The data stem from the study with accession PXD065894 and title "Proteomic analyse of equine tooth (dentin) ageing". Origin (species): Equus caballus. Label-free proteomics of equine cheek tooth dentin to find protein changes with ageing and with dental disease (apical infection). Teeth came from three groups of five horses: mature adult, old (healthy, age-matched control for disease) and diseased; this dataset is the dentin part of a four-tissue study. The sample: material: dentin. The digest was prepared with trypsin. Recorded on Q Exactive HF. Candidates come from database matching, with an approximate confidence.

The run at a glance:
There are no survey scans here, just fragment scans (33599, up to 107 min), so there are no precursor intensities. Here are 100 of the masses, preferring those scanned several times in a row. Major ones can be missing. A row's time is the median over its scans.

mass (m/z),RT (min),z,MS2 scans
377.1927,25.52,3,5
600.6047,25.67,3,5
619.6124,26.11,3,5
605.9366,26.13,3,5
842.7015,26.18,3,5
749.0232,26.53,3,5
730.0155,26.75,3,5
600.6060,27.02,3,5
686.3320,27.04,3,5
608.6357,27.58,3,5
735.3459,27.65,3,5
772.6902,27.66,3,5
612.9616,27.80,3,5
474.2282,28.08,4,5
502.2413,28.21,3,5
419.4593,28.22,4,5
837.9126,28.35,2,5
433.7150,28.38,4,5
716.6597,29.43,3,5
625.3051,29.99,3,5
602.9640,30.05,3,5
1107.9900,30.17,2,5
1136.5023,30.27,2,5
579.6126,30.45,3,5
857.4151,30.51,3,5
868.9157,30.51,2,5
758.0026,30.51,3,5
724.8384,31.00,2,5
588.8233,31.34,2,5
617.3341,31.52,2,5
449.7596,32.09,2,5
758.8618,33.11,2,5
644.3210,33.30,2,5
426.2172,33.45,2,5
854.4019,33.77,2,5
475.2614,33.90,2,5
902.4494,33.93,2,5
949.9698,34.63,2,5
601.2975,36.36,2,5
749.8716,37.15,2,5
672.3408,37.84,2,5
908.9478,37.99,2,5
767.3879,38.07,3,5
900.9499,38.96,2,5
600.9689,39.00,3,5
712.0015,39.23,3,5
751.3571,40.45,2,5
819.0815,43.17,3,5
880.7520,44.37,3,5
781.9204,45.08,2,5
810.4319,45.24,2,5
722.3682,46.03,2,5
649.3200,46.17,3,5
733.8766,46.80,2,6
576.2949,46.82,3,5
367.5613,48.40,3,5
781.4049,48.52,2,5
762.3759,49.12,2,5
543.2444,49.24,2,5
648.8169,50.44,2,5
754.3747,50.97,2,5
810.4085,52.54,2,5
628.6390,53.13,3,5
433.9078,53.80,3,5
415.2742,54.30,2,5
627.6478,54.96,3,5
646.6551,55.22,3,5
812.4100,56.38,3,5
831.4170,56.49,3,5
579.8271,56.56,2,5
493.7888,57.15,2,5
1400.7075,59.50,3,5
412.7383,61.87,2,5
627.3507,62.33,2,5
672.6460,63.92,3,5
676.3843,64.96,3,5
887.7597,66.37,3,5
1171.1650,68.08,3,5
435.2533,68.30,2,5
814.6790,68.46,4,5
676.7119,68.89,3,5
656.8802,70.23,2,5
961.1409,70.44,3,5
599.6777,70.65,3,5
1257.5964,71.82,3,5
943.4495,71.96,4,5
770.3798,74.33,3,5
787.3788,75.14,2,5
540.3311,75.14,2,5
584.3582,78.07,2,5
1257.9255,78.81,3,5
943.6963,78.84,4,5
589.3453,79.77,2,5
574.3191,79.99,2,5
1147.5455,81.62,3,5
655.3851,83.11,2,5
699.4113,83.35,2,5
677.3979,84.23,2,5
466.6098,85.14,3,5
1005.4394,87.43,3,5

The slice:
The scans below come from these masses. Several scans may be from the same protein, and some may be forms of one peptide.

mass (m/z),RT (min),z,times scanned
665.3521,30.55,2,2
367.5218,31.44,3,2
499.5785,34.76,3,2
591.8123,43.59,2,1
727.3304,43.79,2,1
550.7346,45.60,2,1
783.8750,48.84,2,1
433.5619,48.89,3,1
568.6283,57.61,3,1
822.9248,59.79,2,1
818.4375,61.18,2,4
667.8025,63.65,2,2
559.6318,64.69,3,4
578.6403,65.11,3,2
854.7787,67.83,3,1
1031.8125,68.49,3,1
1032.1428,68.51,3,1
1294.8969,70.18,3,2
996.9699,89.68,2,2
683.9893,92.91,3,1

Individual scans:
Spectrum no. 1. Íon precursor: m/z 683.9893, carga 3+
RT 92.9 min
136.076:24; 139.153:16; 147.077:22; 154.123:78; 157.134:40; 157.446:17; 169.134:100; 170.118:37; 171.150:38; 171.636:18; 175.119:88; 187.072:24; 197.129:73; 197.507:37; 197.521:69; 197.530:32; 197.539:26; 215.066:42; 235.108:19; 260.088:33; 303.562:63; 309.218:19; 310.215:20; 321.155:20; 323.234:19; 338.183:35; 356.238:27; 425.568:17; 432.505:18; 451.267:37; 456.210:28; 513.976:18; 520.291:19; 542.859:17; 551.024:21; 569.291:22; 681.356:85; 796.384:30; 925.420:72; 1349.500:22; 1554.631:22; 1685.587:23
Labelled peaks:
136.076	Imm-Y
175.119	y1
260.088	b2
310.215	PVL internal
321.155	y2-NH3
338.183	y2
451.267	y3
456.210	b4
569.291	b5
681.356	y5
796.384	y6
925.420	y7
Best candidate: [+57.0215]-DSPVLFDFFEDTELYR - 65%; alternatively D[+57.0215]SPVLFDFFEDTELYR - 10%
Localization is not certain.
From: Histidine-rich glycoprotein (hrg, A0A915VF08), if the peptide is right

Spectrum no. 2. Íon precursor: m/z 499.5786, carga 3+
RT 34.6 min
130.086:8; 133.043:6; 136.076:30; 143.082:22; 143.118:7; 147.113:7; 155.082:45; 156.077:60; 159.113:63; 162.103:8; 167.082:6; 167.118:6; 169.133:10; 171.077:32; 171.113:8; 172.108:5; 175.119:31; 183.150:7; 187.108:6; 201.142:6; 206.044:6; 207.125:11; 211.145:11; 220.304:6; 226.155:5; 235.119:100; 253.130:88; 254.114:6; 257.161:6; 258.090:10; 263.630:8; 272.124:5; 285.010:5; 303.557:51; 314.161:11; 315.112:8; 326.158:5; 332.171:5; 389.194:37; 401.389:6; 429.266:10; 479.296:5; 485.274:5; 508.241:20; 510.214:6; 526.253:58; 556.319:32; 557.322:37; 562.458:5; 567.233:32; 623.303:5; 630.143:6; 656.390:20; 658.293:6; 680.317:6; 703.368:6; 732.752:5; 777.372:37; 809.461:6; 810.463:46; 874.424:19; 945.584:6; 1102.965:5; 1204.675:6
Labelled peaks:
133.043	Imm-C(cam)
143.118	LG-CO internal
155.082	GP internal
156.077	y1
171.113	LG internal
183.150	PL-CO internal
207.125	a2
211.145	PL internal
235.119	b2
253.130	y2
258.090	PC[+57.0215] internal
263.630	b5++
314.161	b3-H2O
315.112	GPC[+57.0215] internal
332.171	b3
389.194	y7++
508.241	b5-H2O
510.214	y4
526.253	b5
567.233	y5
623.303	b6
680.317	y6
777.372	y7
874.424	y8
Best candidate: HPPHGPPPLGPC[+57.0215]PH - 99%
From: Histidine-rich glycoprotein (hrg, A0A915VF08)

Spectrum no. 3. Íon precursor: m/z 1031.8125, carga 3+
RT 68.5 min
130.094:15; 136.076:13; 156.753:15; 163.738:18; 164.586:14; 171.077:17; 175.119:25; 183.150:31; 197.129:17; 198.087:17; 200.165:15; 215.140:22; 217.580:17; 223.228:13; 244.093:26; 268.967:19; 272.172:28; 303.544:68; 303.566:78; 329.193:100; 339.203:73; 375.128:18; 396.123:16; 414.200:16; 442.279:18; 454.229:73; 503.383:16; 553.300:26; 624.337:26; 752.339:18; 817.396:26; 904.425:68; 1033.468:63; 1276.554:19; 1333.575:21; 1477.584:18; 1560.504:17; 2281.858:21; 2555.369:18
Labelled peaks:
175.119	y1
215.140	a2
272.172	y2
329.193	y3
339.203	PIQ internal
414.200	QDVA internal
442.279	y4
454.229	PIQD internal
553.300	y5-NH3
624.337	PIQDVA internal
817.396	y7
904.425	y8
1033.468	y9
1276.554	y11
1333.575	y12
Best candidate: EIPIQDVAIQDFTC[+57.0215]EGNEESSC[+57.0215]QLGPR via the M+1 peak - 90%
From: Slit homolog 3 protein (SLIT3, A0A9L0THH5)

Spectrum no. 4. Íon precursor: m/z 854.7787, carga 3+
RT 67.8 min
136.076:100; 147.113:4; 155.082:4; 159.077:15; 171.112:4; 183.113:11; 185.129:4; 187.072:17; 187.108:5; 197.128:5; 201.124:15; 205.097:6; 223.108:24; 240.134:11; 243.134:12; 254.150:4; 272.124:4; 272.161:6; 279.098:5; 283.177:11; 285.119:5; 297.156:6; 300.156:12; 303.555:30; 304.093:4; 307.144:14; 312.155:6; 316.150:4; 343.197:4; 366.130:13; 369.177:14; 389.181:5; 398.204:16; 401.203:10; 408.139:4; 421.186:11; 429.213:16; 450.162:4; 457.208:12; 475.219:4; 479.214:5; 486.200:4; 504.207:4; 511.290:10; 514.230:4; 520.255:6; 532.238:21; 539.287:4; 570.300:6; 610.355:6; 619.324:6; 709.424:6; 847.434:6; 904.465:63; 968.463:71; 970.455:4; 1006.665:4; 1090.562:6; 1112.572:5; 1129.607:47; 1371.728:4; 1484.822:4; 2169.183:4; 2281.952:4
Labelled peaks:
136.076	Imm-Y
147.113	y1
159.077	a2
187.072	b2
272.124	DVG internal
272.161	a3
300.156	b3
307.144	y2
316.150	DLS internal
343.197	VGVS internal
366.130	SYD internal
369.177	b4-H2O
398.204	PK[+57.0215]D internal
401.203	SALE internal
421.186	y3
479.214	DLSY internal
511.290	IPK[+57.0215]D internal
520.255	y4
532.238	b5-H2O
610.355	PK[+57.0215]DIV internal
619.324	y5
709.424	PK[+57.0215]DIVV internal
847.434	y7
1112.572	y9-NH3
1129.607	y9
1371.728	y11
1484.822	y12
Best candidate: ADLSYDVGVSALEIPK[+57.0215]DIVVNC[+57.0215]K - 65%; alternatively ADLSYDVGVSALEIPKD[+57.0215]IVVNC[+57.0215]K - 5%
Localization is not certain.
From: Histidine-rich glycoprotein (hrg, A0A915VF08), if the peptide is right

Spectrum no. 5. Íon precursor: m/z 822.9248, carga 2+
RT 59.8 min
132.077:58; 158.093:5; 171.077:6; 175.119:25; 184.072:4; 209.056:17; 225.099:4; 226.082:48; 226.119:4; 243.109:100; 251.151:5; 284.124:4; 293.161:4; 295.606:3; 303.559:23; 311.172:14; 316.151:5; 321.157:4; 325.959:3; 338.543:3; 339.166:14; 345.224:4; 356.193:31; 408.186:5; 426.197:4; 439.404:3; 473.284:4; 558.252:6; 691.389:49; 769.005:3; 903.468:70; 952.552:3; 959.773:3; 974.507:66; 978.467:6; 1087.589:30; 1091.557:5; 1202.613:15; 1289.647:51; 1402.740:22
Labelled peaks:
158.093	y1-NH3
175.119	y1
225.099	b2-H2O
226.082	b2-NH3
243.109	b2
284.124	APD internal
316.151	ISD internal
339.166	b3-NH3
345.224	y3
356.193	b3
426.197	b4-NH3
473.284	y4
558.252	b5
691.389	y6
903.468	y8
974.507	y9
1087.589	y10
1202.613	y11
1289.647	y12
1402.740	y13
Best candidate: NQISDIAPDAFQGLR - 99%
From: Slit homolog 3 protein (SLIT3, A0A9L0THH5)

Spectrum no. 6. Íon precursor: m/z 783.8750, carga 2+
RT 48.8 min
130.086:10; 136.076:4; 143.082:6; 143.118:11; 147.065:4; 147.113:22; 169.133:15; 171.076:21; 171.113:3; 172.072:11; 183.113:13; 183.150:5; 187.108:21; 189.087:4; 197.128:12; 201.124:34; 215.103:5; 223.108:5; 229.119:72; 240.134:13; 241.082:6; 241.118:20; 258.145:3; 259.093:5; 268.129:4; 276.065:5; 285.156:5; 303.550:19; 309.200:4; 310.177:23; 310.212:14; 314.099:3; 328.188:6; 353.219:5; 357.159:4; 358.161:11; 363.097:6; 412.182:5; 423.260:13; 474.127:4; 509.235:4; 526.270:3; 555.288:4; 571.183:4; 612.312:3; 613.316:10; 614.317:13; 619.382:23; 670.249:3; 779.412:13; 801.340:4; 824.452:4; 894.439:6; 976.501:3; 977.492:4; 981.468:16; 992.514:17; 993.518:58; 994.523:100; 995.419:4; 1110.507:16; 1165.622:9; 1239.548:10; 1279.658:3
Labelled peaks:
130.086	y1-NH3
136.076	Imm-Y
147.113	y1
201.124	a2
229.119	b2
310.177	y2
310.212	PVL internal
328.188	b3
357.159	C[+57.0215]PV internal
358.161	VEE internal
363.097	SDC[+57.0215] internal
423.260	y3
619.382	y5
779.412	y6
894.439	y7
981.468	y8
1110.507	y9
1239.548	y10
Best candidate: LDVEESDC[+57.0215]PVLYK - 99%
From: Histidine-rich glycoprotein (hrg, A0A915VF08)

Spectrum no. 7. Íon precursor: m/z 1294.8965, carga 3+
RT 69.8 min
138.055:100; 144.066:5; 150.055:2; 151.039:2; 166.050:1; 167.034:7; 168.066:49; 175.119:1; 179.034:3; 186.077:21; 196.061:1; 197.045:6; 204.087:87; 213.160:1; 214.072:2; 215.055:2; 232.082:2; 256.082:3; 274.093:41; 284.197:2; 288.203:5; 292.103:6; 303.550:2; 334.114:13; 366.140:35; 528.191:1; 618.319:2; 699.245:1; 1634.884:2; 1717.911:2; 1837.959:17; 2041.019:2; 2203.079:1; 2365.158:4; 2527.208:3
Labelled peaks:
138.055	oxonium HexNAc fragment
144.066	oxonium HexNAc fragment
168.066	oxonium HexNAc-2H2O
175.119	y1
186.077	oxonium HexNAc-H2O
204.087	oxonium HexNAc
213.160	b2
274.093	oxonium NeuAc-H2O
284.197	b3
288.203	y2
292.103	oxonium NeuAc
366.140	oxonium HexHexNAc
528.191	oxonium Hex2HexNAc
618.319	y5
1634.884	Y0
1837.959	Y1
2041.019	Y2
2203.079	Y3
2365.158	Y4
2527.208	Y5
Best candidate: VLAITYLN[+2245.7990]ESQDLR via the M+2 peak - 90%
From: Histidine-rich glycoprotein (hrg, A0A915VF08)

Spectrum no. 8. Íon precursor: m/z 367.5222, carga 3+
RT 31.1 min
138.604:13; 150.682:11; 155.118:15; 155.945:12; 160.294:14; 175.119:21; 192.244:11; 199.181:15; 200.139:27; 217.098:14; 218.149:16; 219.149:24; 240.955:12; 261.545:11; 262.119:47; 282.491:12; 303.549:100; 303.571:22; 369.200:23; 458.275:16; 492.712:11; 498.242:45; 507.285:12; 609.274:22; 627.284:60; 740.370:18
Labelled peaks:
175.119	y1
219.149	a2
369.200	y2
498.242	y3
609.274	y4-H2O
627.284	y4
740.370	y5
Best candidate: VFNLEEH[+57.0215]R - 75%
From: Histidine-rich glycoprotein (hrg, A0A915VF08), if the peptide is right

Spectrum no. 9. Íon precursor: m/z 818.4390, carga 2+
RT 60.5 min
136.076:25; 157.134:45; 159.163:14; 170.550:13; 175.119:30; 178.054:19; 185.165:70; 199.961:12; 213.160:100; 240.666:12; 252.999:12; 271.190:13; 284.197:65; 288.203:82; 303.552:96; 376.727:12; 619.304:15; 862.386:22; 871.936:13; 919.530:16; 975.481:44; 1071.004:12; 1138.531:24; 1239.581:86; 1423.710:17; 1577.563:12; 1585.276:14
Labelled peaks:
136.076	Imm-Y
175.119	y1
185.165	a2
213.160	b2
284.197	b3
288.203	y2
619.304	y5
862.386	y7
975.481	y8
1138.531	y9
1239.581	y10
1423.710	y12
Best candidate: VLAITYLNESQ[+0.9840]DLR - 95%
From: Histidine-rich glycoprotein (hrg, A0A915VF08)

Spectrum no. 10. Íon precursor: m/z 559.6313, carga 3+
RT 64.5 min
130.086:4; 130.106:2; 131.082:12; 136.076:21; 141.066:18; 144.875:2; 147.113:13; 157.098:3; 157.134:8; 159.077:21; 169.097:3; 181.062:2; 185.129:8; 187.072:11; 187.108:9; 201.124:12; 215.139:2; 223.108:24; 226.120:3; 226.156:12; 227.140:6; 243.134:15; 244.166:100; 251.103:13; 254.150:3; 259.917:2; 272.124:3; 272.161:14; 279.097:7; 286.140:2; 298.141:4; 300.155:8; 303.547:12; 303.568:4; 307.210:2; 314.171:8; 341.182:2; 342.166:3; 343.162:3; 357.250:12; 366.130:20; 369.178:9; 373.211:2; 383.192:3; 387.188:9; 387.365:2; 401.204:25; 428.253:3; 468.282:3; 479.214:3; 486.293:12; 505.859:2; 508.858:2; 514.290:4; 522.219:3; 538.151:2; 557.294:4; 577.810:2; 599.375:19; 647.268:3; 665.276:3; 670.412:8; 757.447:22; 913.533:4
Labelled peaks:
130.086	y1-NH3
136.076	Imm-Y
147.113	y1
157.098	VG internal
157.134	AL-CO internal
159.077	a2
169.097	VS-H2O internal
185.129	AL internal
187.072	b2
187.108	VS internal
201.124	LS internal
215.139	LE-CO internal
223.108	SY-CO internal
226.156	y2-H2O
227.140	y2-NH3
243.134	LE internal
244.166	y2
251.103	SY internal
272.124	DVG internal
272.161	a3
279.097	YD internal
300.155	b3
314.171	ALE internal
357.250	y3
366.130	SYD internal
369.178	b4-H2O
387.188	b4
401.204	SALE internal
468.282	y4-H2O
479.214	DLSY internal
486.293	y4
599.375	y5
647.268	b6-H2O
665.276	b6
670.412	y6
757.447	y7
913.533	y9
Best candidate: ADLSYDVGVSALEIPK - 99%
From: Histidine-rich glycoprotein (hrg, A0A915VF08)

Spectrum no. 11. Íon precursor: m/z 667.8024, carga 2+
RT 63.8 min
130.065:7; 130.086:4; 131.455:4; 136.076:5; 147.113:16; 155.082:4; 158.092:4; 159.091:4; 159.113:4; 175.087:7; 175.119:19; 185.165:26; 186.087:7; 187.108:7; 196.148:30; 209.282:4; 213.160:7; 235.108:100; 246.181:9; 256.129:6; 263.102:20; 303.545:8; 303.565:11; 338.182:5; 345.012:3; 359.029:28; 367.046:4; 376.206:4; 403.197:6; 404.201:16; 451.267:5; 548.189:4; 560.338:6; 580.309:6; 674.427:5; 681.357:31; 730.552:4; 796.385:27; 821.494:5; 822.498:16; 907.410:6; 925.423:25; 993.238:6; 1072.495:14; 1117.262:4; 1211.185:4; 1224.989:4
Labelled peaks:
136.076	Imm-Y
158.092	y1-NH3
175.119	y1
235.108	a2
263.102	b2
338.182	y2
451.267	y3
580.309	y4
681.357	y5
796.385	y6
907.410	y7-H2O
925.423	y7
1072.495	y8
Best candidate: DFFEDTELYR - 99%
From: Histidine-rich glycoprotein (hrg, A0A915VF08)

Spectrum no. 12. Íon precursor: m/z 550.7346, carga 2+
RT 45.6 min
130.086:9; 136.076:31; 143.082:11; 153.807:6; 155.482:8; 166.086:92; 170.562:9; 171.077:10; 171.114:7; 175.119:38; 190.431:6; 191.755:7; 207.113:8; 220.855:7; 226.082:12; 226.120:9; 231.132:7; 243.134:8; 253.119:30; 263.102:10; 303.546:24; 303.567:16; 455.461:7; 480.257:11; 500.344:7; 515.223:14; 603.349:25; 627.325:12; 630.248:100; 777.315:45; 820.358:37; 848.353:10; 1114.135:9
Labelled peaks:
166.086	y1
253.119	y2
263.102	DF internal
515.223	b4
630.248	b5
777.315	b6
820.358	a7
848.353	b7
Best candidate: RENDDFASF - 99%
From: Histidine-rich glycoprotein (hrg, A0A915VF08)

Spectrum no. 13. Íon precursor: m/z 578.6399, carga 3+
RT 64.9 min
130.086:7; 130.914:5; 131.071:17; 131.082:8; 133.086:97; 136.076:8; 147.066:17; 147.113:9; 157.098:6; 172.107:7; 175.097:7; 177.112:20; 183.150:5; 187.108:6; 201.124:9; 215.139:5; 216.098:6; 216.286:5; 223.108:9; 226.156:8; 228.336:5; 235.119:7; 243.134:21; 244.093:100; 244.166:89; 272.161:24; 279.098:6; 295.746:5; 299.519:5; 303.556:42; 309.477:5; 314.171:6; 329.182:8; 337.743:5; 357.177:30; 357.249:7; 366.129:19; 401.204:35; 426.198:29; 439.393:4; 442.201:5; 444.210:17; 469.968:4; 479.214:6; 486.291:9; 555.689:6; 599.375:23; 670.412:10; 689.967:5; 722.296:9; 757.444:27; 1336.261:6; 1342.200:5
Relative to scan 10, this peptide measures about 57.03 Da heavier. The peaks in common include scan 10's y1, y2, y3, y4, y5, y6 and y7. Shifted by that mass: that scan's b2 to 244.093, b3 to 357.177, b4 to 444.210, b6 to 722.296.
Labelled peaks:
130.086	y1-NH3
136.076	Imm-Y
147.113	y1
157.098	VG internal
187.108	VS internal
201.124	LS internal
215.139	LE-CO internal
216.098	a2
226.156	y2-H2O
243.134	LE internal
244.093	b2
244.166	y2
272.161	SAL internal
279.098	YD internal
314.171	ALE internal
329.182	a3
357.177	b3
357.249	y3
366.129	SYD internal
401.204	SALE internal
426.198	b4-H2O
444.210	b4
479.214	DLSY internal
486.291	y4
599.375	y5
670.412	y6
722.296	b6
757.444	y7
Best candidate: [+57.0215]-ADLSYDVGVSALEIPK - 70%
From: Histidine-rich glycoprotein (hrg, A0A915VF08), if the peptide is right

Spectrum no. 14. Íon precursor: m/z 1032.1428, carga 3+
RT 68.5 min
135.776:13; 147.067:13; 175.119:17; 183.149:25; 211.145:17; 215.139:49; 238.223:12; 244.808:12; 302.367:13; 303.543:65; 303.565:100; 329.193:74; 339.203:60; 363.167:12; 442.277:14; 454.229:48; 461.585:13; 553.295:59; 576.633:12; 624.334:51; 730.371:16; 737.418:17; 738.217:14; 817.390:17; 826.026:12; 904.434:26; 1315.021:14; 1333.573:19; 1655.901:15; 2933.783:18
Labelled peaks:
175.119	y1
215.139	a2
329.193	y3
339.203	PIQ internal
442.277	y4
454.229	PIQD internal
553.295	PIQDV internal
624.334	PIQDVA internal
730.371	y6
817.390	y7
904.434	y8
1333.573	y12
Best candidate: EIPIQDVAIQDFTC[+57.0215]EGNEESSC[+57.0215]QLGPR via the M+2 peak - 90%
From: Slit homolog 3 protein (SLIT3, A0A9L0THH5)

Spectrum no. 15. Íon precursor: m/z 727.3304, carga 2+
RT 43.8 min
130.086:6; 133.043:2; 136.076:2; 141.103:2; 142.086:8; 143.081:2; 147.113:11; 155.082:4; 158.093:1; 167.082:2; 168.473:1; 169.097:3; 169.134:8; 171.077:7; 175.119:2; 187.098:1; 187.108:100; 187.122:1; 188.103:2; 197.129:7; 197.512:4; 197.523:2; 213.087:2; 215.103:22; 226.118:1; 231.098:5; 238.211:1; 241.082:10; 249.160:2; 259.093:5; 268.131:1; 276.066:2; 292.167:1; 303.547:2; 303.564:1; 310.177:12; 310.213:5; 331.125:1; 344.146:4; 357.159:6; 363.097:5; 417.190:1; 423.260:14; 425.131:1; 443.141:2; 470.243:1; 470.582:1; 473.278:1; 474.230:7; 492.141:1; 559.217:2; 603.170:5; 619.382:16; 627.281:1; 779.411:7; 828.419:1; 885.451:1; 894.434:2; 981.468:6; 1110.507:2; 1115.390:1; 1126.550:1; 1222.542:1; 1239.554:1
Against scan 6, this peptide measures about 113.09 Da lighter. Recurring here: scan 6's y2, y3, y5, y6, y7, y8, y9 and y10. Moved by the same mass: scan 6's b3 to 215.103 (b2 here).
Labelled peaks:
130.086	y1-NH3
133.043	Imm-C(cam)
136.076	Imm-Y
147.113	y1
169.134	PV-CO internal
187.108	a2
197.129	PV internal
215.103	b2
231.098	EE-CO internal
241.082	EE-H2O internal
259.093	EE internal
276.066	DC[+57.0215] internal
292.167	y2-H2O
310.177	y2
310.213	PVL internal
344.146	b3
357.159	C[+57.0215]PV internal
363.097	SDC[+57.0215] internal
423.260	y3
470.243	C[+57.0215]PVL internal
473.278	PVLY internal
492.141	ESDC[+57.0215] internal
619.382	y5
779.411	y6
894.434	y7
981.468	y8
1110.507	y9
1222.542	y10-NH3
1239.554	y10
Best candidate: DVEESDC[+57.0215]PVLYK - 99%
From: Histidine-rich glycoprotein (hrg, A0A915VF08)

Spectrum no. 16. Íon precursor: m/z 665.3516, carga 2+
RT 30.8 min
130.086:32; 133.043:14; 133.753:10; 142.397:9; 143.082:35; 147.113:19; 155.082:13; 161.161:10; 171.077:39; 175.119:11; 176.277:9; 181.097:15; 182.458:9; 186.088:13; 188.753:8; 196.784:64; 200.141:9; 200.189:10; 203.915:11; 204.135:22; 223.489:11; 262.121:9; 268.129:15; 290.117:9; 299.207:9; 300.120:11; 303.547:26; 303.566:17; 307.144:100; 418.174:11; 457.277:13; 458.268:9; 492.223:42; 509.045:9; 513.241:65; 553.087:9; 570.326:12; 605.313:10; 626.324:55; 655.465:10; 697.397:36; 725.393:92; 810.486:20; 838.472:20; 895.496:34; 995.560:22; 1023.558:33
Labelled peaks:
130.086	y1-NH3
133.043	Imm-C(cam)
147.113	y1
186.088	GQ internal
290.117	y2-NH3
300.120	PSD internal
307.144	y2
418.174	y3-NH3
492.223	y4
513.241	b4
605.313	y5
626.324	b5
697.397	a6
725.393	b6
810.486	a7
838.472	b7
895.496	b8
995.560	a9
1023.558	b9
Best candidate: [+57.0215]-RPSDIVIGQC[+57.0215]K - 60%; alternatively RPSD[+57.0215]IVIGQC[+57.0215]K - 5%
Localization is not certain.
From: Histidine-rich glycoprotein (hrg, A0A915VF08), if the peptide is right

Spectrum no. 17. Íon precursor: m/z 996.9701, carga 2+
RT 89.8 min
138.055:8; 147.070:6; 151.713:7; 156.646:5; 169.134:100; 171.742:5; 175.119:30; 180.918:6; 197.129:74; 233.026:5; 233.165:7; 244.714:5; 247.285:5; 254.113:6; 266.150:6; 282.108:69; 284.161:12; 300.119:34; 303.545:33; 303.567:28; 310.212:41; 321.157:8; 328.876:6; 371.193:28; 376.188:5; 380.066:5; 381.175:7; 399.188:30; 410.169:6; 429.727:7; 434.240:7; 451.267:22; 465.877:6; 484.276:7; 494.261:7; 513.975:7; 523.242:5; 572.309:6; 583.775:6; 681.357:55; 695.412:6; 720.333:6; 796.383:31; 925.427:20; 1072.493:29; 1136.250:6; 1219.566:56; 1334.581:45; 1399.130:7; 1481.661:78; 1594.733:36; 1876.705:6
Compared with scan 11, this peptide measures about 658.34 Da heavier. Recurring here: scan 11's y1, y3, y5, y6, y7 and y8.
Labelled peaks:
169.134	PV-CO internal
175.119	y1
197.129	PV internal
266.150	SPV-H2O internal
282.108	b3-H2O
284.161	SPV internal
300.119	b3
310.212	PVL internal
321.157	y2-NH3
371.193	a4
376.188	LFD internal
381.175	b4-H2O
399.188	b4
410.169	FDF internal
434.240	y3-NH3
451.267	y3
494.261	b5-H2O
572.309	PVLFD internal
681.357	y5
796.383	y6
925.427	y7
1072.493	y8
1219.566	y9
1334.581	y10
1481.661	y11
1594.733	y12
Best candidate: DSPVLFDFFEDTELYR - 99%
From: Histidine-rich glycoprotein (hrg, A0A915VF08)

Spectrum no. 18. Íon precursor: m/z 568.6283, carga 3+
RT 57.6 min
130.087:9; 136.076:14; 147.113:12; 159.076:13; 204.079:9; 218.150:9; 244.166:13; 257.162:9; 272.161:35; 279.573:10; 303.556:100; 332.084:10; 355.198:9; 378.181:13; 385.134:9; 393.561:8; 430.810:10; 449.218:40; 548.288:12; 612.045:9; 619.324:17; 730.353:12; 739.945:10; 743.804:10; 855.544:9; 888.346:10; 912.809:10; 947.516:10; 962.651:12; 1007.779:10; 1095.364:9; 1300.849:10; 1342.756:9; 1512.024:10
Labelled peaks:
130.087	y1-NH3
147.113	y1
159.076	b2
218.150	y2
244.166	a3
272.161	b3
378.181	y3
449.218	y4
548.288	y5
619.324	y6
730.353	y7-NH3
Best candidate: SALLQDDITQAVAC[+57.0215]AK - 99%
From: lysozyme (LYZ, F7CU94)

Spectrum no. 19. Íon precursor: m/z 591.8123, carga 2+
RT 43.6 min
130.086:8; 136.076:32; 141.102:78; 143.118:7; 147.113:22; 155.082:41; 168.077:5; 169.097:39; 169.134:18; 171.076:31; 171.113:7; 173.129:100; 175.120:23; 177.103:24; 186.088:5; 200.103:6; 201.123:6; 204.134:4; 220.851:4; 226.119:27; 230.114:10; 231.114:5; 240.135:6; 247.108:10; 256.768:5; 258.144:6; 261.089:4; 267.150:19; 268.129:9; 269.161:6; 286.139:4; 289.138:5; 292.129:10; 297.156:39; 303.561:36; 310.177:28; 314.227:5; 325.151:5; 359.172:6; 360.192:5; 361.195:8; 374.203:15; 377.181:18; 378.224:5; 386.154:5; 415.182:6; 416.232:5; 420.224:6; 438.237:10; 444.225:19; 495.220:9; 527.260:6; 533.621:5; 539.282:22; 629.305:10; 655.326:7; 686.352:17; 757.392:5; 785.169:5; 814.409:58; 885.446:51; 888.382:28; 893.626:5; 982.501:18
Labelled peaks:
130.086	y1-NH3
136.076	Imm-Y
147.113	y1
173.129	a2
200.103	AGA internal
201.123	b2
226.119	PAG internal
297.156	PAGA internal
310.177	y2
359.172	FTQ-H2O internal
377.181	FTQ internal
420.224	y3-H2O
438.237	y3
444.225	PAGAF internal
539.282	y4
686.352	y5
757.392	y6
814.409	y7
885.446	y8
982.501	y9
Best candidate: SIPAGAFTQYK - 99%
From: Slit homolog 3 protein (SLIT3, A0A9L0THH5)

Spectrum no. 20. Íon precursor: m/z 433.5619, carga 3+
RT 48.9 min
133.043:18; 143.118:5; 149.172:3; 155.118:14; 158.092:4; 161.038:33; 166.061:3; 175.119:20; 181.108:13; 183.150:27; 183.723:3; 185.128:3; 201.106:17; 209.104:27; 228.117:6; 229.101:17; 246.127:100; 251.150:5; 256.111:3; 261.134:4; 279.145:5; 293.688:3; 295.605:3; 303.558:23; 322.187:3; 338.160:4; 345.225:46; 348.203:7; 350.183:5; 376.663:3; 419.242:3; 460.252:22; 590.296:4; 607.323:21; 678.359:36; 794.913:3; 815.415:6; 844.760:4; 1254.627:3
Labelled peaks:
133.043	a1
158.092	y1-NH3
175.119	y1
181.108	HA-CO internal
209.104	HA internal
246.127	a2
251.150	IH internal
256.111	b2-H2O
322.187	IHA internal
345.225	y3
348.203	PIH internal
419.242	PIHA internal
460.252	y4
590.296	y5-NH3
607.323	y5
678.359	y6
815.415	y7
Best candidate: C[+57.0215]IPIHAFN[+0.9840]GLR - 99%
From: Slit homolog 3 protein (SLIT3, A0A9L0THH5)

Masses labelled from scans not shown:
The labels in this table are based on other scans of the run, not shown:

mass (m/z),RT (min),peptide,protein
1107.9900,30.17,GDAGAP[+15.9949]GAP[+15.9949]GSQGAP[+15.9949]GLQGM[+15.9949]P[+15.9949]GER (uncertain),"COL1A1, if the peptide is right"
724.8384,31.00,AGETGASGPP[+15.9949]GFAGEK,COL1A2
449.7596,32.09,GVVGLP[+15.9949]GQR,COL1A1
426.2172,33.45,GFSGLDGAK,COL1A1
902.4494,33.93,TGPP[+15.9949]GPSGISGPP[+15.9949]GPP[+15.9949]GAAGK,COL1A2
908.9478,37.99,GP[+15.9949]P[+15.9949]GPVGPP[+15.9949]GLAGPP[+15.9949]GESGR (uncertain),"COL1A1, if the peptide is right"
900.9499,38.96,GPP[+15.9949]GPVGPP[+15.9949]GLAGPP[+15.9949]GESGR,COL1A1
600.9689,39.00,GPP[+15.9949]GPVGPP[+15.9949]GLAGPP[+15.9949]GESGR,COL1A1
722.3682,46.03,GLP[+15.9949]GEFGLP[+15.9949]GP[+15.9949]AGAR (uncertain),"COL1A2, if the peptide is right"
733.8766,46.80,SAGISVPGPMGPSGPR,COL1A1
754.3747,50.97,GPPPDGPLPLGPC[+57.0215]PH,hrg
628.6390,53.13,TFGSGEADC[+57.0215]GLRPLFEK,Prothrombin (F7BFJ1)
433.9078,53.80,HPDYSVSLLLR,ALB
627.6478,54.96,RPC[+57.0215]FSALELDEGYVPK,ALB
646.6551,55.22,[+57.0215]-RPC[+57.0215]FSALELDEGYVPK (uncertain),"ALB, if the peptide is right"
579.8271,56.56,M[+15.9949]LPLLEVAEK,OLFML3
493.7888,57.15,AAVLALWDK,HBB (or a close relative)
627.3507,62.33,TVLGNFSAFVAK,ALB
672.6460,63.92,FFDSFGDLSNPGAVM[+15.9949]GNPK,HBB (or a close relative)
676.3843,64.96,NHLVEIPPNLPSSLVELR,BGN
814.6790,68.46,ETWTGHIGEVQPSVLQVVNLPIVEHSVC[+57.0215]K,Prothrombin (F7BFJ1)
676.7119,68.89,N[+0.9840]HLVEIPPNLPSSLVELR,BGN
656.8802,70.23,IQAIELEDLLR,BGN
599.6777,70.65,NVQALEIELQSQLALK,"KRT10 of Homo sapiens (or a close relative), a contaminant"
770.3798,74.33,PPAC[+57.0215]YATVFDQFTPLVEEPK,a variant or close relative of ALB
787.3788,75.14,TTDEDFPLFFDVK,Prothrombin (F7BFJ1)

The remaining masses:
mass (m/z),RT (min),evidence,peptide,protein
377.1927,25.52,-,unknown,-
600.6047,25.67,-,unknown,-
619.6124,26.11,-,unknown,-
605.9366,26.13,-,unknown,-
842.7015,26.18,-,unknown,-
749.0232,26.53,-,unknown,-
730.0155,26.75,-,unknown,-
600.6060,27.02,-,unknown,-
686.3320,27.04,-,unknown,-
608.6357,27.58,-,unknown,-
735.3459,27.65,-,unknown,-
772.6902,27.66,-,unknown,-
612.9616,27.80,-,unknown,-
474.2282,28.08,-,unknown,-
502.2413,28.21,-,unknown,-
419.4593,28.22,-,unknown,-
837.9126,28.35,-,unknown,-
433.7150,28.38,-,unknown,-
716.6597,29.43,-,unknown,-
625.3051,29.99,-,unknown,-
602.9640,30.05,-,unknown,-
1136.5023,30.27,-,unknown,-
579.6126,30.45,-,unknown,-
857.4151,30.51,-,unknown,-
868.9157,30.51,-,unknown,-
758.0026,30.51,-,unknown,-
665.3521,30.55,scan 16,[+57.0215]-RPSDIVIGQC[+57.0215]K (uncertain),"hrg, if the peptide is right"
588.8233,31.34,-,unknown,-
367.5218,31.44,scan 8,VFNLEEH[+57.0215]R (uncertain),"hrg, if the peptide is right"
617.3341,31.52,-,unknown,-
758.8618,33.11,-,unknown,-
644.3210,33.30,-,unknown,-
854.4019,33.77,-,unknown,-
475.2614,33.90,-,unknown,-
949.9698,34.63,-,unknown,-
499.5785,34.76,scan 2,HPPHGPPPLGPC[+57.0215]PH,hrg
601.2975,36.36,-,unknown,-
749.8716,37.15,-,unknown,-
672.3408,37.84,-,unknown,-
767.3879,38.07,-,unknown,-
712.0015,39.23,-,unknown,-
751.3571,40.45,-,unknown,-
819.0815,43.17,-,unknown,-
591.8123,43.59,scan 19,SIPAGAFTQYK,SLIT3
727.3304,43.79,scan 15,DVEESDC[+57.0215]PVLYK,hrg
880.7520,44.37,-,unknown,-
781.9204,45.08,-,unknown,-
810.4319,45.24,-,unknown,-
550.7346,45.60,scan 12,RENDDFASF,hrg
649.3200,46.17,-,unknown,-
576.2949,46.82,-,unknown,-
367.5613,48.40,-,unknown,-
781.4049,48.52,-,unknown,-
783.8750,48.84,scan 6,LDVEESDC[+57.0215]PVLYK,hrg
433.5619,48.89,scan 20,C[+57.0215]IPIHAFN[+0.9840]GLR,SLIT3
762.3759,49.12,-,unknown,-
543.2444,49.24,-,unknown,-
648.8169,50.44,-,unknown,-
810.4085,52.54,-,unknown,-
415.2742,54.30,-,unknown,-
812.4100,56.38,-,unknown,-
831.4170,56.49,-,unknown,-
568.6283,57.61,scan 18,SALLQDDITQAVAC[+57.0215]AK,LYZ
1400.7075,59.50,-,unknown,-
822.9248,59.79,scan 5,NQISDIAPDAFQGLR,SLIT3
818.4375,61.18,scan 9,VLAITYLNESQ[+0.9840]DLR,hrg
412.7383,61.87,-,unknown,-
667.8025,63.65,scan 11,DFFEDTELYR,hrg
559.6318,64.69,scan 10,ADLSYDVGVSALEIPK,hrg
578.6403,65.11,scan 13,[+57.0215]-ADLSYDVGVSALEIPK (uncertain),"hrg, if the peptide is right"
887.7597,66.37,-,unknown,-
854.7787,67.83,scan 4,ADLSYDVGVSALEIPK[+57.0215]DIVVNC[+57.0215]K (uncertain),"hrg, if the peptide is right"
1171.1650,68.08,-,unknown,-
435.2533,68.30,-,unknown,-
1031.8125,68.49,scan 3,EIPIQDVAIQDFTC[+57.0215]EGNEESSC[+57.0215]QLGPR via the M+1 peak,SLIT3
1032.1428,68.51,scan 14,EIPIQDVAIQDFTC[+57.0215]EGNEESSC[+57.0215]QLGPR via the M+2 peak,SLIT3
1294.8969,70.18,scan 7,VLAITYLN[+2245.7990]ESQDLR via the M+2 peak,hrg
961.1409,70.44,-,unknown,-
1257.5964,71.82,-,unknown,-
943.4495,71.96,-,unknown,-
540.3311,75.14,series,"probably an ethoxylated polymer, in a series 44.026 Da apart in neutral mass",-
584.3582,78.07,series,"probably an ethoxylated polymer, in a series 44.026 Da apart in neutral mass",-
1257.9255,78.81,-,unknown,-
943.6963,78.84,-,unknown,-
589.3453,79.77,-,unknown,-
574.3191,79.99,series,"probably an ethoxylated polymer, in a series 44.026 Da apart in neutral mass",-
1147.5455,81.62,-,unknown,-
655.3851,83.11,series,"probably an ethoxylated polymer, in a series 44.026 Da apart in neutral mass",-
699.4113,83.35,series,"probably an ethoxylated polymer, in a series 44.026 Da apart in neutral mass",-
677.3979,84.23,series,"probably an ethoxylated polymer, in a series 44.026 Da apart in neutral mass",-
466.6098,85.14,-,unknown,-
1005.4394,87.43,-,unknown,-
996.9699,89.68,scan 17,DSPVLFDFFEDTELYR,hrg
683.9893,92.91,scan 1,[+57.0215]-DSPVLFDFFEDTELYR (uncertain),"hrg, if the peptide is right"

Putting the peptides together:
- Scans 2, 6, 7, 9, 10, 11, 12, 15 and 17: 8 peptides of Histidine-rich glycoprotein (hrg, A0A915VF08). These scans cover residues 74-86, 110-123, 143-158, 170-178, 223-238 and 295-308 of its 509 residues. Scans 1, 4, 8, 13 and 16 may belong here too.
- Scans 3, 5, 14, 19 and 20: 4 peptides of Slit homolog 3 protein (SLIT3, A0A9L0THH5). These scans cover residues 321-331, 341-355, 698-724 and 813-823 of its 1528 residues.